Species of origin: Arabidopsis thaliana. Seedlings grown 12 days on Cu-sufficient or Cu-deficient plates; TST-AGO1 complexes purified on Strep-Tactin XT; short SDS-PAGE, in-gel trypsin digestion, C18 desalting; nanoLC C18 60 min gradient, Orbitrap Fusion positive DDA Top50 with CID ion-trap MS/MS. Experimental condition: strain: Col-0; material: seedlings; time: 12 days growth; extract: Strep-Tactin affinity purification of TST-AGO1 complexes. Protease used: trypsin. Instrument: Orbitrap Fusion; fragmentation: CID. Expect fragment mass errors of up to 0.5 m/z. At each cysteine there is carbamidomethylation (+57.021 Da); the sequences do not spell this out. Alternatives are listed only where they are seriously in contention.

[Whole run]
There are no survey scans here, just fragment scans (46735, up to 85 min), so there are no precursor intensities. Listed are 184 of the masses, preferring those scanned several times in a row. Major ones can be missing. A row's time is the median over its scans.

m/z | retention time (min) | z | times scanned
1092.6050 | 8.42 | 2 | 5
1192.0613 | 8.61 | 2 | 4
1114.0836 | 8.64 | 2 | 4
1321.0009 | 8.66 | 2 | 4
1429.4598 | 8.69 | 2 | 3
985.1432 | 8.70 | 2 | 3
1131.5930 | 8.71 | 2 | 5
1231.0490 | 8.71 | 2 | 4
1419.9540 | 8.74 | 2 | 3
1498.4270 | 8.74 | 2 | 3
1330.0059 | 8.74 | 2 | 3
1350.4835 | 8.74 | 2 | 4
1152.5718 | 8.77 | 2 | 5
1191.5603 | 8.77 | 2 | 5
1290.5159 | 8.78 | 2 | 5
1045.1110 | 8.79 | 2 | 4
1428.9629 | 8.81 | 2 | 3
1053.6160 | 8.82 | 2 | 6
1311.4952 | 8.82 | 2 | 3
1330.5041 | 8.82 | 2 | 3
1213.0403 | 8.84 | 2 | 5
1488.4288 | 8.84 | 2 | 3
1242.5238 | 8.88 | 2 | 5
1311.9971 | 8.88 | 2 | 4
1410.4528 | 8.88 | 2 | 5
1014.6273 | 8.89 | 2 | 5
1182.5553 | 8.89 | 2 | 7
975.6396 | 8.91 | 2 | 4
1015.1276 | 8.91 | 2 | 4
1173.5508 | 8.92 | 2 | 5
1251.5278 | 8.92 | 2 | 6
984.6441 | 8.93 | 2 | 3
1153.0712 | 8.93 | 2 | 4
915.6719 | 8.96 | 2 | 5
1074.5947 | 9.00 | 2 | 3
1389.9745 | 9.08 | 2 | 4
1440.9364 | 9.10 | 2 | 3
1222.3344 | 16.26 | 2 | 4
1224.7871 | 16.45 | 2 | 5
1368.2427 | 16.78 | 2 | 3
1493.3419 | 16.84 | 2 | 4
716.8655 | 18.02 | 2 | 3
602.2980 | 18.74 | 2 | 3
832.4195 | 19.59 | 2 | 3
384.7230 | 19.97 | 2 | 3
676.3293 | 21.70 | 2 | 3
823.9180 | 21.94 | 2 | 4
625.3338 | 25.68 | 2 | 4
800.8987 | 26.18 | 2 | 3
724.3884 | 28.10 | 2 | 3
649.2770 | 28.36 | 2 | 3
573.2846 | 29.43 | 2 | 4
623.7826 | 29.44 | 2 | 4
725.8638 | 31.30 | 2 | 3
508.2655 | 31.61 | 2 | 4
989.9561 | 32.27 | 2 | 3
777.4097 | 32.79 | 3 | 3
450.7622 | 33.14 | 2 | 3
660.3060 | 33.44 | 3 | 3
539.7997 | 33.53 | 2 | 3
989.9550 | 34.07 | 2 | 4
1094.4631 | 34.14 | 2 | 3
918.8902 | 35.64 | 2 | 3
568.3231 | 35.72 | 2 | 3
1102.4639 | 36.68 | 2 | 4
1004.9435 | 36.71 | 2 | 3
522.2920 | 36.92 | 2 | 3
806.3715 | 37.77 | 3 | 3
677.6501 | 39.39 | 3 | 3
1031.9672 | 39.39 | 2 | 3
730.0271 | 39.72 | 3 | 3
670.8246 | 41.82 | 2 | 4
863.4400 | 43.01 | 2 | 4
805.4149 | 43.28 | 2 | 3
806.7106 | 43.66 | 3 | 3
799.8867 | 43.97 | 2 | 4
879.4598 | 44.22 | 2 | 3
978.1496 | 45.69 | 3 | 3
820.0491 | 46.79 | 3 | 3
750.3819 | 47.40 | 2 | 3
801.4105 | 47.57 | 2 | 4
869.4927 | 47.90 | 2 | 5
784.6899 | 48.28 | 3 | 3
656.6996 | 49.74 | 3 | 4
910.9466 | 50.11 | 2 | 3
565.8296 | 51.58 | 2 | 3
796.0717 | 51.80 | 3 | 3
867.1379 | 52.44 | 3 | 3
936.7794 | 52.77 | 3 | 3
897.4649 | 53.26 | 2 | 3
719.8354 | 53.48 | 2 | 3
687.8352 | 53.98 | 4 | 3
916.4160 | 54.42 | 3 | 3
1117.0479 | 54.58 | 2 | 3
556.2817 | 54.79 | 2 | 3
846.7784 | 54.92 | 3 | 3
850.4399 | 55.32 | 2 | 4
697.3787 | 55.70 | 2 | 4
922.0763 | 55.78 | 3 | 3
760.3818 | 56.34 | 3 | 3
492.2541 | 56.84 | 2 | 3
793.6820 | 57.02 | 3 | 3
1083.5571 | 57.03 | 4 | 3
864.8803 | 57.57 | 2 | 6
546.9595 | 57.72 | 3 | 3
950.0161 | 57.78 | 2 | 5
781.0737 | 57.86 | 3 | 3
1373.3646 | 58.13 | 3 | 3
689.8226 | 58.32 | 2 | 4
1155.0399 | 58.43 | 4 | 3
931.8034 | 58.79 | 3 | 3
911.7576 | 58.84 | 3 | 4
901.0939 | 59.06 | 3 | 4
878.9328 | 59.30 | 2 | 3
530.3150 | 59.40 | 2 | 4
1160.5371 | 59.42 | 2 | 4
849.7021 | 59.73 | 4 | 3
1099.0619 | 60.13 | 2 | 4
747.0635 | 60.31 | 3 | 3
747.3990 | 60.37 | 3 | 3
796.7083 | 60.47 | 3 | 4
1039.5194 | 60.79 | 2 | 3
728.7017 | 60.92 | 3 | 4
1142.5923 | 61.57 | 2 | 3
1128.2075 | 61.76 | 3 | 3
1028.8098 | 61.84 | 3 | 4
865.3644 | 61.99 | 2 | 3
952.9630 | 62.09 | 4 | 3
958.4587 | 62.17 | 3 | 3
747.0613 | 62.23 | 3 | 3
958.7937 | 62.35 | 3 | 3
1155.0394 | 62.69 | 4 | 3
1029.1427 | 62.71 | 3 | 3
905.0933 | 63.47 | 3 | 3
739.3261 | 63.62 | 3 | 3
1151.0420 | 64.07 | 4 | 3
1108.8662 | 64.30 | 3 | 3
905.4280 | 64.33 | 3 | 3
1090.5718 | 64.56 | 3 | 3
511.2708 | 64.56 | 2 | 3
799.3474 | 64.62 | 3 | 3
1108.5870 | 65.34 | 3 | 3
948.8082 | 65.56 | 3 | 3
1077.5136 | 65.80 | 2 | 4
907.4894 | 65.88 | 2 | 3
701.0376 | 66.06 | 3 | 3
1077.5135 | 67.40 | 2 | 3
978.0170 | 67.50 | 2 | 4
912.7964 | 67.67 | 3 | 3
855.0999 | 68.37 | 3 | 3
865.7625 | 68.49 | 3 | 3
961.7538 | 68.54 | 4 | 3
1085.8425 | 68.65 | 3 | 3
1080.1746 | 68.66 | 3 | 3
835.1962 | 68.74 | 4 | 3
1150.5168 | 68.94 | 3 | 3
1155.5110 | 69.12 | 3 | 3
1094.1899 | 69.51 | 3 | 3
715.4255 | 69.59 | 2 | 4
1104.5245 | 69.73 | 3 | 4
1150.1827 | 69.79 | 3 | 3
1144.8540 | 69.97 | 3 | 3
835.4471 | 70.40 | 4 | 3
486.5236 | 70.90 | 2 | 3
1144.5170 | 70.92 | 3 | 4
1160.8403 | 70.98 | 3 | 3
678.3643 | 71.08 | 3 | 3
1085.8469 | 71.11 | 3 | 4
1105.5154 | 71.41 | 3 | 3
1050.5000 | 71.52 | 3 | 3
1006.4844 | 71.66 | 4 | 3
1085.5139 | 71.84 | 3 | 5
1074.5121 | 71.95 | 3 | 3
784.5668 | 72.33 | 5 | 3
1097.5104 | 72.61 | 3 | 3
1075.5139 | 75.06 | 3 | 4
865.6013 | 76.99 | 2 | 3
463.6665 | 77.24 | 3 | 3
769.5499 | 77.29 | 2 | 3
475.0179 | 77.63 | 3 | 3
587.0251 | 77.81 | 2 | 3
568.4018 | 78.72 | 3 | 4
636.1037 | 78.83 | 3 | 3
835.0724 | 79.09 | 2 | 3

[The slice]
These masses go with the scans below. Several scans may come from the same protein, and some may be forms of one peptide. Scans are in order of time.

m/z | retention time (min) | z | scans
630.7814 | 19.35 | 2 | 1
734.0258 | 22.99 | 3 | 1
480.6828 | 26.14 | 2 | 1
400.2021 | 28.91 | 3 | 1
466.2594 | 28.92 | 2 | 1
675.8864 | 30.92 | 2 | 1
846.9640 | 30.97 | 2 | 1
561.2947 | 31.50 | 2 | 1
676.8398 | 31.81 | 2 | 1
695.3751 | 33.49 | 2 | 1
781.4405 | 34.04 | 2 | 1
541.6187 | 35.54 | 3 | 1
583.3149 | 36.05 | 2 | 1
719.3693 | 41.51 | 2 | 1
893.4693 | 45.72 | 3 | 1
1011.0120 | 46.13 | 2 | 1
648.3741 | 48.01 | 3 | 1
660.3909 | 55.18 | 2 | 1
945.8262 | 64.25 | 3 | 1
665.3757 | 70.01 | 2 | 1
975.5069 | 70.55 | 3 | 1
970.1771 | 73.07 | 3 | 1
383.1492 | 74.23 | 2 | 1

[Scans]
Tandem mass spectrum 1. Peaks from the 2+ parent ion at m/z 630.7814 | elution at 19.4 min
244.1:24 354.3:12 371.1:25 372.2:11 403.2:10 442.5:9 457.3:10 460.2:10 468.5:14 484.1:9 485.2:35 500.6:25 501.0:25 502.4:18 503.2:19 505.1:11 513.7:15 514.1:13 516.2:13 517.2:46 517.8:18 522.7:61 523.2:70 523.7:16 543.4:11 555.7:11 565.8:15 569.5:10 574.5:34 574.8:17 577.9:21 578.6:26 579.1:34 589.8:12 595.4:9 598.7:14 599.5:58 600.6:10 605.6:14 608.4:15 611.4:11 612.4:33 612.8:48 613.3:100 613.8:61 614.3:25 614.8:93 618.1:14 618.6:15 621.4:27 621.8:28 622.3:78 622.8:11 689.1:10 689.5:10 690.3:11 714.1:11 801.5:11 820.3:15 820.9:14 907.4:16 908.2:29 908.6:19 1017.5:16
Peptide call: SEHSMAASSEPK [99%]
Identified fragments: 622.3 = prec-H2O^2 | 523.2 = y10^2 | 244.1 = y2 | 1017.5 = b10 | 907.4 = y9 | 820.3 = y8 | 354.3 = b3 | 714.1 = b7 | 801.5 = b8 | 689.5 = y7 | 460.2 = y4

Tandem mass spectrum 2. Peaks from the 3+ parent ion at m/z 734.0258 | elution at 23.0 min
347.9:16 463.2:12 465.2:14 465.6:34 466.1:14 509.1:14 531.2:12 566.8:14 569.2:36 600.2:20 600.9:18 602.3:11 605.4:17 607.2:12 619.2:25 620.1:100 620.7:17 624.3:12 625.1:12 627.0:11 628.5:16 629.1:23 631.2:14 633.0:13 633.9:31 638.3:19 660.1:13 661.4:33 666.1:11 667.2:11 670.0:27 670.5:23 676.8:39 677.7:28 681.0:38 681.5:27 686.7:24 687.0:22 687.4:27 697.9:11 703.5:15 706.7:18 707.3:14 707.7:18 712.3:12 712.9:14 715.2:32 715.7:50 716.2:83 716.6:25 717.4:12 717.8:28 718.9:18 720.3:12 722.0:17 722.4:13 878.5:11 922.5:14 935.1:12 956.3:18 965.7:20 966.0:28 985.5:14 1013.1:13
Peptide call: AAKSSTTTISDGSSDASVSDGKK [90%]
Identified fragments: 569.2 = y12^2 | 670.5 = y14^2 | 965.7 = y20^2 | 720.3 = y7 | 935.1 = b20^2 | 627.0 = y13^2 | 878.5 = y18^2

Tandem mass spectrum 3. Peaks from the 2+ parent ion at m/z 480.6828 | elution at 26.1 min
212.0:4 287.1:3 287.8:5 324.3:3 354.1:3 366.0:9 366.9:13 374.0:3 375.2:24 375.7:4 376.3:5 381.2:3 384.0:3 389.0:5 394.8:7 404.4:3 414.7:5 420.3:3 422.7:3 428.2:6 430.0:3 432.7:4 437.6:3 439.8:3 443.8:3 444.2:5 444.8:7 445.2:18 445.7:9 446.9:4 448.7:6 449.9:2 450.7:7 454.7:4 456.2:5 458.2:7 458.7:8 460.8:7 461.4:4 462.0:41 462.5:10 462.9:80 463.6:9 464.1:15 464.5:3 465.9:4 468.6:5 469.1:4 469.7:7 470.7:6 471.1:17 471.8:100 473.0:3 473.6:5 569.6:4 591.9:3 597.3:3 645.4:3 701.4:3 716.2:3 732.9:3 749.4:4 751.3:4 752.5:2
Peptide call: no peptide assigned

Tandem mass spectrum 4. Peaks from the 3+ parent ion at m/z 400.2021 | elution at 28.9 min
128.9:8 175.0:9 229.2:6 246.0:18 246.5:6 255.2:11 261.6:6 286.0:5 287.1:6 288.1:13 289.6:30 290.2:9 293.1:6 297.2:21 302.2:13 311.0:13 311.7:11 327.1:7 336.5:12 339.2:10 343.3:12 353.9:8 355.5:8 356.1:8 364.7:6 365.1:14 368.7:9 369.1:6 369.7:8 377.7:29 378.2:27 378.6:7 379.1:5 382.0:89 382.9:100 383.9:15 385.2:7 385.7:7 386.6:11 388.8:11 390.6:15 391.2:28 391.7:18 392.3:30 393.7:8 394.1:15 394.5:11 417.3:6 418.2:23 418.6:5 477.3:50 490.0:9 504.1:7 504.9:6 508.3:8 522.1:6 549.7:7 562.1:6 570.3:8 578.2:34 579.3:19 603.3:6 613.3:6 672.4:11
Peptide call: TPHVSVCGDVK [99%]
Identified fragments: 382.9 = y7^2 | 477.3 = b9^2 | 578.2 = y5 | 289.6 = y5^2 | 391.2 = b7^2 | 418.2 = y4 | 246.0 = y2 | 311.0 = b6^2 | 339.2 = y6^2 | 261.6 = b5^2 | 522.1 = b5 | 603.3 = b6-H2O

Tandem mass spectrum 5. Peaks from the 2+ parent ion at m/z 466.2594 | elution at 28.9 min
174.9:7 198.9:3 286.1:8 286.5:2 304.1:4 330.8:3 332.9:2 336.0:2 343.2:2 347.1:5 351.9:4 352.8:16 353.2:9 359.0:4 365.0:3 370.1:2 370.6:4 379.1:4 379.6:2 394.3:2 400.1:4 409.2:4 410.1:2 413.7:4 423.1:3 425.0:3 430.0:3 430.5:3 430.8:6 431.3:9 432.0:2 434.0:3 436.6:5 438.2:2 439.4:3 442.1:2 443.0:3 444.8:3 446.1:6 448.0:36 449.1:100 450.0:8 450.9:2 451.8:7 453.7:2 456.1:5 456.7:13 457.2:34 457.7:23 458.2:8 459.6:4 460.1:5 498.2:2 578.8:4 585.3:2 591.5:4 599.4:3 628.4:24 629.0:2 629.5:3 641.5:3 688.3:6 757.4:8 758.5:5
Peptide call: SSEPAIVTK [95%]
Identified fragments: 457.2 = prec-H2O^2 | 628.4 = y6 | 286.1 = b3-H2O | 757.4 = y7 | 174.9 = b2 | 758.5 = y7 13C | 347.1 = y3 | 304.1 = b3 | 585.3 = b6

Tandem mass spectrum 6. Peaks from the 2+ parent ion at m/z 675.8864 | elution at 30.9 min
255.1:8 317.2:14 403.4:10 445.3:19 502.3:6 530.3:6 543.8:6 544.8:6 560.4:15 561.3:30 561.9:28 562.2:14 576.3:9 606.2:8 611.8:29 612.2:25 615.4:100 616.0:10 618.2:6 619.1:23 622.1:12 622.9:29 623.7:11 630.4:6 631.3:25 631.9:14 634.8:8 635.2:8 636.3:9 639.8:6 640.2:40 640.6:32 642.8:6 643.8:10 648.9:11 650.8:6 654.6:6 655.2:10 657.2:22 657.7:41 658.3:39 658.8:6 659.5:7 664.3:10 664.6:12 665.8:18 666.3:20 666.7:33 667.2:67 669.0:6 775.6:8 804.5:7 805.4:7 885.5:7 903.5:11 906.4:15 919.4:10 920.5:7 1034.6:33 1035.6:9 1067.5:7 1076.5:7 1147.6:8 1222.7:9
Peptide call: KGVYKETIDIGK [99%]
Identified fragments: 667.2 = prec-H2O^2 | 1034.6 = b9 | 611.8 = y11^2 | 317.2 = y3 | 903.5 = y8 | 919.4 = b8 | 576.3 = b5 | 1035.6 = b9 13C | 1222.7 = y11 | 1147.6 = b10 | 775.6 = y7 | 920.5 = b8 13C | 885.5 = y8-H2O

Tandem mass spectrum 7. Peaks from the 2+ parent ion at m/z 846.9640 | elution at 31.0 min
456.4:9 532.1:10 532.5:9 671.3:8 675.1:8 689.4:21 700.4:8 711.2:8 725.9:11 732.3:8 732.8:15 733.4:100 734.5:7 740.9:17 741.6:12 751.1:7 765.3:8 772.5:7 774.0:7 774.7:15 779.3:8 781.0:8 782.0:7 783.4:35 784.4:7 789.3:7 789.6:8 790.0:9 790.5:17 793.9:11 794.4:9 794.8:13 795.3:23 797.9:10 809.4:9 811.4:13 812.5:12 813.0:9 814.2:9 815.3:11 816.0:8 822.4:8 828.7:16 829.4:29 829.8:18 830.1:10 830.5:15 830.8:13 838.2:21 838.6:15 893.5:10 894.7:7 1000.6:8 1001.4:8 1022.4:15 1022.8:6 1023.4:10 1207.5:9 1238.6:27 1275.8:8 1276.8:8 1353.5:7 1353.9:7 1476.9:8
Peptide call: VIKDSKEAEQFTVAK [99%]
Identified fragments: 783.4 = b7-NH3 | 838.2 = prec-H2O^2 | 740.9 = y13^2 | 1022.4 = y9 | 893.5 = y8 | 456.4 = b4 | 1000.6 = b9 | 822.4 = y7 | 1275.8 = b11 | 671.3 = b6 | 772.5 = a7 | 774.0 = b14^2 | 784.4 = b7-NH3 13C

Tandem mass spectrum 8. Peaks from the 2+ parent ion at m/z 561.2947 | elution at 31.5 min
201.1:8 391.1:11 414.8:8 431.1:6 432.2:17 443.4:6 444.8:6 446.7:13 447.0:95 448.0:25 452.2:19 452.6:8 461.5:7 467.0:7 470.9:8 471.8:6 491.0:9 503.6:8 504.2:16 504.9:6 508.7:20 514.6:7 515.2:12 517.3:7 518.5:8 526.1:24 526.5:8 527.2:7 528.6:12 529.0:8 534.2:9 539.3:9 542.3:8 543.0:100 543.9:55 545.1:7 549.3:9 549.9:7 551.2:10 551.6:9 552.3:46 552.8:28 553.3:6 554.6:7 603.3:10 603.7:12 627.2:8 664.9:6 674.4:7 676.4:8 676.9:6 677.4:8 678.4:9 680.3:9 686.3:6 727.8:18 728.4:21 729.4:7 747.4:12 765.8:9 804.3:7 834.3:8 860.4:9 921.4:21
Peptide call: LSSSGSVISER [98%]
Identified fragments: 552.3 = prec-H2O^2 | 921.4 = y9 | 432.2 = b5 | 504.2 = y4 | 747.4 = y7 | 391.1 = y3 | 603.3 = y5 | 201.1 = b2 | 834.3 = y8

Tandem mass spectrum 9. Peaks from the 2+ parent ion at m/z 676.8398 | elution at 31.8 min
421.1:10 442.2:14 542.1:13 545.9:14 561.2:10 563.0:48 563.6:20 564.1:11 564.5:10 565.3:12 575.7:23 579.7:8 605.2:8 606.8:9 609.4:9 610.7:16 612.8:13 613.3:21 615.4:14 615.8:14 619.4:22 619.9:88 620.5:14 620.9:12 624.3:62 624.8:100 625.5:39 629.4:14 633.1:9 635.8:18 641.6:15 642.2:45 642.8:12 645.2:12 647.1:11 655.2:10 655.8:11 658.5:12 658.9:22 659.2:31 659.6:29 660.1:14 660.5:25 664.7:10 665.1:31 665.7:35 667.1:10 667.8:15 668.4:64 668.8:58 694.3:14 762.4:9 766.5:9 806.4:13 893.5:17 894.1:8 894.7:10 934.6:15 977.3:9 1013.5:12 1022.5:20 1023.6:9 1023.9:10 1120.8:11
Peptide call: DSKEAEQFTVAK [99%]
Identified fragments: 668.8 = prec-NH3^2 | 1022.5 = y9 | 893.5 = y8 | 667.8 = prec-H2O^2 | 442.2 = b4-H2O | 565.3 = y5 | 1023.6 = y9 13C

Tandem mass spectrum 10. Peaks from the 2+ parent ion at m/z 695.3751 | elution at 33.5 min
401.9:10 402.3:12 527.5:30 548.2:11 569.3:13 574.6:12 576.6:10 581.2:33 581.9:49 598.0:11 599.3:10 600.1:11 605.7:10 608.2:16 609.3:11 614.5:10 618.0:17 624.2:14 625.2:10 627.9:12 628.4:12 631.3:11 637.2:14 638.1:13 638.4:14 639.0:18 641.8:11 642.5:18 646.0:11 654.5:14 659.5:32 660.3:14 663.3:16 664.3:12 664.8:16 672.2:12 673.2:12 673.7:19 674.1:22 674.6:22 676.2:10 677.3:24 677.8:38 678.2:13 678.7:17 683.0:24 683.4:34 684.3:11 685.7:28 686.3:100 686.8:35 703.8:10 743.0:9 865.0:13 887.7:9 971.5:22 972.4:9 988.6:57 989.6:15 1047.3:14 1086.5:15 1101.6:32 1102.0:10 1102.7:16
Peptide call: CKITASSDLAPVK [99%]
Identified fragments: 686.3 = prec-H2O^2 | 988.6 = y10 | 1101.6 = y11 | 527.5 = y5 | 642.5 = y6 | 989.6 = y10 13C | 402.3 = b3 | 574.6 = b5 | 887.7 = y9

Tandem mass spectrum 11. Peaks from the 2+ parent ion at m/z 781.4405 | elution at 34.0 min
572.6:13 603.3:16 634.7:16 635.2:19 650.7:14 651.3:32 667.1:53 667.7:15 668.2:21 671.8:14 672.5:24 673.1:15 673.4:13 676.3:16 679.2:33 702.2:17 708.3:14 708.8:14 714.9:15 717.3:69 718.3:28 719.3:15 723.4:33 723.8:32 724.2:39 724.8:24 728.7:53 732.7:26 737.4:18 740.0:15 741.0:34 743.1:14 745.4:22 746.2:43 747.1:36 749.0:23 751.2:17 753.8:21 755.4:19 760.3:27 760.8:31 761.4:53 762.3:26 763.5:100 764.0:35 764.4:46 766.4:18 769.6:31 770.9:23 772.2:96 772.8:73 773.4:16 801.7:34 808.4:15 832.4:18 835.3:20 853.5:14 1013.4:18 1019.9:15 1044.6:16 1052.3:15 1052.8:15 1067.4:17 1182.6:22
Peptide call: FLSGLKDERVQAAK [90%]
Identified fragments: 772.2 = prec-H2O^2 | 761.4 = b7 | 801.7 = y7 | 762.3 = b7 13C | 672.5 = y6 | 1044.6 = y9

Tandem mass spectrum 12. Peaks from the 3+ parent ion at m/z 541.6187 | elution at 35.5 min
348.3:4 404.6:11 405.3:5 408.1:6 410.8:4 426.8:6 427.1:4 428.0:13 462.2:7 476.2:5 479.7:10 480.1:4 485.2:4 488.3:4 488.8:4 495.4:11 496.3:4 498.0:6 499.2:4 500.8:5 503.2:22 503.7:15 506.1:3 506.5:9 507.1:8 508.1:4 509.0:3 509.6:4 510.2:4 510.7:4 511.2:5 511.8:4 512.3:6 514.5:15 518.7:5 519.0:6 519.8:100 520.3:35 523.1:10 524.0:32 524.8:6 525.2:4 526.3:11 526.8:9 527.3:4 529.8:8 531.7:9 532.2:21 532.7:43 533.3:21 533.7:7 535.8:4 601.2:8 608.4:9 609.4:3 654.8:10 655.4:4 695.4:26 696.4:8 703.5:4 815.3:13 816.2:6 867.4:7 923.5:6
Peptide call: DAKGNDVDLSIYKGK [99%]
Identified fragments: 695.4 = y6 | 815.3 = b8 | 495.4 = y4 | 404.6 = y7^2 | 654.8 = y12^2 | 479.7 = y13^3 | 608.4 = y5 | 601.2 = b6 | 696.4 = y6 13C | 923.5 = y8 | 816.2 = b8 13C | 496.3 = y4 13C | 609.4 = y5 13C

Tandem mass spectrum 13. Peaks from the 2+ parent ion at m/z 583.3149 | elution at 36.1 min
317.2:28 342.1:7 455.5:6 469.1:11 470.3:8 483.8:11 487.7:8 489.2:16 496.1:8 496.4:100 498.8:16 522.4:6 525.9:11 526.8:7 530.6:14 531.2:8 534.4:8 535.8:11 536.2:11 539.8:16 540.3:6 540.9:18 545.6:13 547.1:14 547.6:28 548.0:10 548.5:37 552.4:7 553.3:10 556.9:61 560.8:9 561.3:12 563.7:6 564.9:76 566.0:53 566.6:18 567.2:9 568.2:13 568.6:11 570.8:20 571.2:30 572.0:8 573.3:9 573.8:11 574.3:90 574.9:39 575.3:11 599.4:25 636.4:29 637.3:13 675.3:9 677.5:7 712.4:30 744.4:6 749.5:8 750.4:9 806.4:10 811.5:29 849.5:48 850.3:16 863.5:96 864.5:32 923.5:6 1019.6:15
Peptide call: SSKGGLFGDGIK [99%]
Identified fragments: 496.4 = y10^2 | 863.5 = y9 | 574.3 = prec-H2O^2 | 849.5 = b9 | 864.5 = y9 13C | 636.4 = y6 | 317.2 = y3 | 539.8 = y11^2 | 489.2 = y5 | 850.3 = b9 13C | 1019.6 = b11 | 637.3 = y6 13C | 806.4 = y8 | 749.5 = y7 | 342.1 = b4-H2O | 677.5 = b7

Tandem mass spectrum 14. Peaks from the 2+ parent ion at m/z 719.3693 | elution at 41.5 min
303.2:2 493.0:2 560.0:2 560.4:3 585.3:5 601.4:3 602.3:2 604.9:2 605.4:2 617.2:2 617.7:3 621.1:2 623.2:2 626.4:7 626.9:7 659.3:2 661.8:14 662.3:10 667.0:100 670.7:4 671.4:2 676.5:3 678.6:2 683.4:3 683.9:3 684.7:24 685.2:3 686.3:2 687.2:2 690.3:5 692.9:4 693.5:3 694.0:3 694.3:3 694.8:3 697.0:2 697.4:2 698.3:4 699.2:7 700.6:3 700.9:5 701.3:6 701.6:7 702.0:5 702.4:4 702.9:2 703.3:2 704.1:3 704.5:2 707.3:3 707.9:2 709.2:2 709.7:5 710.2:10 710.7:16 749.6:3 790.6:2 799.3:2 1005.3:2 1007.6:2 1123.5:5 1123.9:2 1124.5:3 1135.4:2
Peptide call: DAKGNDVDLSIYK [98%]
Identified fragments: 710.7 = prec-H2O^2 | 661.8 = y12^2 | 1123.5 = y10 | 683.4 = b7-NH3 | 601.4 = b6 | 623.2 = y5

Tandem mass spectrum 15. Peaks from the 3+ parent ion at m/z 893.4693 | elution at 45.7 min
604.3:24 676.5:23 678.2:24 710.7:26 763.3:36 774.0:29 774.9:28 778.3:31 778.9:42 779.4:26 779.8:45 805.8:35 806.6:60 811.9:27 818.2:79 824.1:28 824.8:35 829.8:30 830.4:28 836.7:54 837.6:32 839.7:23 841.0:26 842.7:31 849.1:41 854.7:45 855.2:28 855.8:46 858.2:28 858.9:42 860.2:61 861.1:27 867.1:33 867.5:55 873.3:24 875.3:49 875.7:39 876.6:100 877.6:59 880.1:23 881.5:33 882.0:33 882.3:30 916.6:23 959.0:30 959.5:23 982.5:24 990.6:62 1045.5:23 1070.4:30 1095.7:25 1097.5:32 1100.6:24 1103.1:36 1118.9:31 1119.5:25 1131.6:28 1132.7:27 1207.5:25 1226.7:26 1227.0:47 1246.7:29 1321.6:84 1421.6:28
Peptide call: LISESKKPVLYVGGGCLNSSDELGR [99%]
Identified fragments: 1321.6 = y13 | 990.6 = y9 | 1227.0 = y23^2 | 778.9 = b22^3 | 849.1 = y16^2 | 763.3 = y7 | 1103.1 = b21^2 | 1118.9 = y21^2 | 959.0 = b18^2 | 1095.7 = b10 | 1207.5 = y11 | 982.5 = b9 | 604.3 = y11^2 | 1045.5 = b20^2 | 676.5 = y6

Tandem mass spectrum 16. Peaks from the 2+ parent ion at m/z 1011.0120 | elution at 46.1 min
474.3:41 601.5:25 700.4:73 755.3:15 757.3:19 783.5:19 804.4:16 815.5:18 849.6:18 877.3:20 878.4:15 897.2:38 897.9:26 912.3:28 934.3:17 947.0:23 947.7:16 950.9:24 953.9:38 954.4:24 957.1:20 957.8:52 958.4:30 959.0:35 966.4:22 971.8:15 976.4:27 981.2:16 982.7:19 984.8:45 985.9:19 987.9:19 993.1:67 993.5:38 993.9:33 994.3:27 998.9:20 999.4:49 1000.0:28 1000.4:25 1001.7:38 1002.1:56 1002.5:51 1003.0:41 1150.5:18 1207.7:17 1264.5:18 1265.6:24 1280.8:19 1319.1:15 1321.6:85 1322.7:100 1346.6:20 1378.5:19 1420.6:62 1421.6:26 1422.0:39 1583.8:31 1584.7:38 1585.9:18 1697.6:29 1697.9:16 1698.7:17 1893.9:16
Peptide call: KPVLYVGGGCLNSSDELGR [99%]
Identified fragments: 1321.6 = y13 | 700.4 = b6 | 1420.6 = y14 | 1002.1 = prec-H2O^2 | 474.3 = y4 | 1584.7 = y15 13C | 1583.8 = y15 | 1421.6 = y14 13C | 601.5 = b5 | 947.0 = y18^2 | 877.3 = y8 | 783.5 = y15-H2O^2 | 757.3 = b7 | 1150.5 = y10 | 1264.5 = y12

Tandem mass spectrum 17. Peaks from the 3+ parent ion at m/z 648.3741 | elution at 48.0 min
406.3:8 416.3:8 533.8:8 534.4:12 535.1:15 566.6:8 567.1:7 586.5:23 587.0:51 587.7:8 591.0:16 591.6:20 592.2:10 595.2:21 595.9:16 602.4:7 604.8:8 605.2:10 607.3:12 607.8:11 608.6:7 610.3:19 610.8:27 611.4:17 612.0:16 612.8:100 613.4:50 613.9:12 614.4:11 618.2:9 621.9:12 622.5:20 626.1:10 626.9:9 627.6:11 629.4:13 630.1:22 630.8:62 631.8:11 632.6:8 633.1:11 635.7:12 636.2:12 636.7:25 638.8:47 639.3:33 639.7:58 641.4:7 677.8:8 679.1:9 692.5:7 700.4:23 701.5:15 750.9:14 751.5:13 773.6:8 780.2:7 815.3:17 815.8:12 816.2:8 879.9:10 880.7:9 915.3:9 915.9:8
Peptide call: IAKEFEPLADKPTLTLR picked at isotope +1 [50%]; or anything else [50%]
Identified fragments: 612.8 = y11^2 | 587.0 = y15^3 | 700.4 = y6 | 815.3 = b7 or y14^2 | 750.9 = y13^2 | 621.9 = b11^2 | 915.3 = y16^2

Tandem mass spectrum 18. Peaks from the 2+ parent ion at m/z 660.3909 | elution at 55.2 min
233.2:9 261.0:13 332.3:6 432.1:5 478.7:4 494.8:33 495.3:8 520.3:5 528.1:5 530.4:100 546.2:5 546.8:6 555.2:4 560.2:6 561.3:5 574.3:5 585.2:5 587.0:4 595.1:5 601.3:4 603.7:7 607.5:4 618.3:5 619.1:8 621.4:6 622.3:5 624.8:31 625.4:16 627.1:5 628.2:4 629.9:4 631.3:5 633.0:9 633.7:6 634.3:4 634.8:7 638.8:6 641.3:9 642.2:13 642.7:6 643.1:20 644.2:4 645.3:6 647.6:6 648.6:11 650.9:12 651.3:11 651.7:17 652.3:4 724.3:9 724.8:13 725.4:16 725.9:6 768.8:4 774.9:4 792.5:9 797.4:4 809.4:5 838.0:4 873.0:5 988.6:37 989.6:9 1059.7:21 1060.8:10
Peptide call: FIAPVFADLAKK [99%]
Identified fragments: 530.4 = y10^2 | 988.6 = y9 | 494.8 = y9^2 | 1059.7 = y10 | 651.7 = prec-H2O^2 | 261.0 = b2 | 1060.8 = y10 13C | 233.2 = a2 | 792.5 = y7 | 989.6 = y9 13C | 645.3 = y6 | 332.3 = b3 | 574.3 = y5

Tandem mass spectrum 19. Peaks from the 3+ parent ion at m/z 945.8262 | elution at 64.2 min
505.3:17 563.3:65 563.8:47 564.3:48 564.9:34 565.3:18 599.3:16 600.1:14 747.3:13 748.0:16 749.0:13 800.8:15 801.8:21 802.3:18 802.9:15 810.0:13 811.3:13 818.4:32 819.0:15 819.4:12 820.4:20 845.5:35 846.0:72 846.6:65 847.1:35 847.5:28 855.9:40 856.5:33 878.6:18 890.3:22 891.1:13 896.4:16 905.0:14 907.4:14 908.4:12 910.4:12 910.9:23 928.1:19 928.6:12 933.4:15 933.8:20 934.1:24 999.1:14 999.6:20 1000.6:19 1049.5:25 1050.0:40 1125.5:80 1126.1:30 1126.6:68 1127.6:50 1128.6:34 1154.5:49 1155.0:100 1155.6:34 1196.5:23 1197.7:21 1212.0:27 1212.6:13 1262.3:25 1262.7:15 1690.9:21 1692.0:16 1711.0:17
Peptide call: IGAATNPIPVADISPTVAPPIPSEPM(ox)NK plus a sodium ion in place of a proton (+21.982 Da), site not determined [40%]; or anything else [60%]
Identified fragments: 1155.0 = y22^2 | 1125.5 = y10 | 563.3 = y10^2 | 855.9 = b18^2 | 1050.0 = y20^2 | 818.4 = y7 | 1212.0 = y23^2 | 1262.3 = y24^2 | 1196.5 = y11 | 1197.7 = y11 13C | 820.4 = b17^2 | 505.3 = y4 | 1711.0 = b18 | 747.3 = y14^2

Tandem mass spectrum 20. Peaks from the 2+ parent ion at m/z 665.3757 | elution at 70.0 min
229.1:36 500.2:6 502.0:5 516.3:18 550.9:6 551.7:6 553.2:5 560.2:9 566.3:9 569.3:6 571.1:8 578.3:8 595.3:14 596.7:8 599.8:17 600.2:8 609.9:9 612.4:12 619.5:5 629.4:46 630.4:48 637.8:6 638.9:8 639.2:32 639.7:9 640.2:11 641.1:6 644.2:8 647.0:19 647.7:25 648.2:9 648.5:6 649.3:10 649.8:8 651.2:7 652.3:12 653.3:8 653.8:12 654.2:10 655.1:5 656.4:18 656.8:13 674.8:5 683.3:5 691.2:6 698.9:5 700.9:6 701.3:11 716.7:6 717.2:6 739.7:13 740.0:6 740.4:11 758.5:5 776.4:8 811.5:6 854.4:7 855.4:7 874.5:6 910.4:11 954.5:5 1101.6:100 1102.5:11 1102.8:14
Peptide call: NLDLLQKEFPL [95%]
Identified fragments: 1101.6 = b9 | 229.1 = y2 | 656.4 = prec-H2O^2 | 569.3 = b5 | 874.5 = y7 | 954.5 = b8

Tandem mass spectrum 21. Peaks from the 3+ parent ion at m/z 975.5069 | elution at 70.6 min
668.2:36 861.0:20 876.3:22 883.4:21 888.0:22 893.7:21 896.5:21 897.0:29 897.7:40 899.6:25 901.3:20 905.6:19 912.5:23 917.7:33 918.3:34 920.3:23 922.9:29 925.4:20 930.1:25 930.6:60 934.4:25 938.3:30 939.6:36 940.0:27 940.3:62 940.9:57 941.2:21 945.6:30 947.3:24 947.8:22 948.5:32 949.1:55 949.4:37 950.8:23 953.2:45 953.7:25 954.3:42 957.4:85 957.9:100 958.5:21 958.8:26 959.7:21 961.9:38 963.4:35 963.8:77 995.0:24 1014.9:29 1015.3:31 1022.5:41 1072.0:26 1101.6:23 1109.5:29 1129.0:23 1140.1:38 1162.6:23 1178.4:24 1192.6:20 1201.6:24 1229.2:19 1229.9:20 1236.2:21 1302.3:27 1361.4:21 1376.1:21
Peptide call: NLM(ox)LVGDGKDATIITGSLNVIDGSTTFR [90%]
Identified fragments: 668.2 = y6 | 1015.3 = b20^2 | 1109.5 = y10 | 1302.3 = b26^2 | 1072.0 = b21^2 | 1129.0 = b22^2 | 896.5 = y8 | 1376.1 = b27^2

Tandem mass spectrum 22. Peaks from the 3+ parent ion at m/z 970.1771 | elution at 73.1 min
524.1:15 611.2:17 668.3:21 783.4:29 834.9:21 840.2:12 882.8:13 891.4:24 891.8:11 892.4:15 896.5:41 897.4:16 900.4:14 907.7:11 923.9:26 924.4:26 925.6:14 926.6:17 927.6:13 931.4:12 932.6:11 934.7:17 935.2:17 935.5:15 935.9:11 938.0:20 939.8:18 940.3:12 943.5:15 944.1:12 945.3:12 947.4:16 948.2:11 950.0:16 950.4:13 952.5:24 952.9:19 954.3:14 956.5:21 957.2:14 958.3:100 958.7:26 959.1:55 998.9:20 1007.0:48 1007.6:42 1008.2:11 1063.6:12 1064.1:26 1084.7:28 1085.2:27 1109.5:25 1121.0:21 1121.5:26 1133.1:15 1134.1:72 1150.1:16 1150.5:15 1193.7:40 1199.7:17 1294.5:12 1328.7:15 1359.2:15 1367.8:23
Against scan 21, this peptide measures about 15.99 Da lighter. Recurring here: scan 21's y6, y8 and y10. Shifted by that mass, divided by the ion's charge: that scan's b20^2 to 1007.0, b21^2 to 1063.6, b22^2 to 1121.0, b26^2 to 1294.5, b27^2 to 1367.8.
Peptide call: NLMLVGDGKDATIITGSLNVIDGSTTFR [90%]
Identified fragments: 1007.0 = b20^2 | 896.5 = y8 | 783.4 = y7 | 1109.5 = y10 | 1367.8 = b27^2 | 1121.0 = b22^2 | 668.3 = y6 | 611.2 = y5 | 897.4 = y8 13C | 524.1 = y4 | 1328.7 = b13 | 900.4 = b18^2 or a9 | 1063.6 = b21^2 | 1294.5 = b26^2

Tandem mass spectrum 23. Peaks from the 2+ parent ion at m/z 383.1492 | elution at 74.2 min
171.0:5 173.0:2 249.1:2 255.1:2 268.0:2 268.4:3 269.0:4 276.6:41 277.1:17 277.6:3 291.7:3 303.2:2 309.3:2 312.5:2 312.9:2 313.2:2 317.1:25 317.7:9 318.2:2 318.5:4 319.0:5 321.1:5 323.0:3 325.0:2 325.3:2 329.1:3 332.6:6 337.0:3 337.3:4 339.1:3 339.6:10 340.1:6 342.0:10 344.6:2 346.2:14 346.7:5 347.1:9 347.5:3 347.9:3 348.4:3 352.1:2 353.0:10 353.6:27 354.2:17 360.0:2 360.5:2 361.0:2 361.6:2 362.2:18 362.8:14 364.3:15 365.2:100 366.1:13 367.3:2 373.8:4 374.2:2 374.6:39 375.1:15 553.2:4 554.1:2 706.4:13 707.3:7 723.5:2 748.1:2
Peptide call: unknown

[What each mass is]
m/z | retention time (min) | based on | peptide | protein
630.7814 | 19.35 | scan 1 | SEHSMAASSEPK | GPX6
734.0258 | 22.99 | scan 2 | AAKSSTTTISDGSSDASVSDGKK | BLP3
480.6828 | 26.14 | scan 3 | unknown | -
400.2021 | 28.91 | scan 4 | TPHVSVCGDVK | ALS
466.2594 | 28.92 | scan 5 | SSEPAIVTK | non-specific serine/threonine protein kinase (A0A7G2E038)
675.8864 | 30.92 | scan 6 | KGVYKETIDIGK | PME18
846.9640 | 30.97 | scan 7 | VIKDSKEAEQFTVAK | PME18
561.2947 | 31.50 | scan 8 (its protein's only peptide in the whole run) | LSSSGSVISER | PRAF1 (rests on one peptide)
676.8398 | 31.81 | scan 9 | DSKEAEQFTVAK | PME18
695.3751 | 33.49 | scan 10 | CKITASSDLAPVK | PME18
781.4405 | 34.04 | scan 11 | FLSGLKDERVQAAK | PGD2
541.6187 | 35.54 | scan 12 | DAKGNDVDLSIYKGK | GPX6
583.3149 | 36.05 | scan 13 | SSKGGLFGDGIK | GPX6
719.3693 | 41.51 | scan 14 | DAKGNDVDLSIYK | GPX6
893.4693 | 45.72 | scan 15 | LISESKKPVLYVGGGCLNSSDELGR | ALS
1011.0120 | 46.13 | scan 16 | KPVLYVGGGCLNSSDELGR | ALS
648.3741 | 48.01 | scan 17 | IAKEFEPLADKPTLTLR picked at isotope +1 (only a guess) | non-specific serine/threonine protein kinase (A0A7G2E038), if the peptide is right
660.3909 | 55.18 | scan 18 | FIAPVFADLAKK | TRX3
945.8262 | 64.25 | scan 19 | IGAATNPIPVADISPTVAPPIPSEPM(ox)NK, carrying a sodium ion in place of a proton (+21.982 Da) at an undetermined site (only a guess) | BLP3, if the peptide is right
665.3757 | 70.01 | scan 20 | NLDLLQKEFPL | PEX5
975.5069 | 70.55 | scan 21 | NLM(ox)LVGDGKDATIITGSLNVIDGSTTFR | PME18
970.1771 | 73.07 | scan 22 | NLMLVGDGKDATIITGSLNVIDGSTTFR | PME18
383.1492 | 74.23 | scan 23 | unknown | -

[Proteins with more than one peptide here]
- Scans 1, 12, 13 and 14: 4 peptides of Probable phospholipid hydroperoxide glutathione peroxidase 6, mitochondrial (GPX6, O48646). These scans cover residues 60-71, 80-94 and 182-193 of its 232 residues.
- Scans 4, 15 and 16: 3 peptides of Acetolactate synthase, chloroplastic (ALS, P17597). These scans cover residues 295-319 and 406-416 of its 670 residues.
- Scans 6, 7, 9, 10, 21 and 22: 5 peptides of Pectinesterase/pectinesterase inhibitor 18 (PME18, Q1JPL7). These scans cover residues 281-292, 296-323, 442-454 and 524-538 of its 557 residues.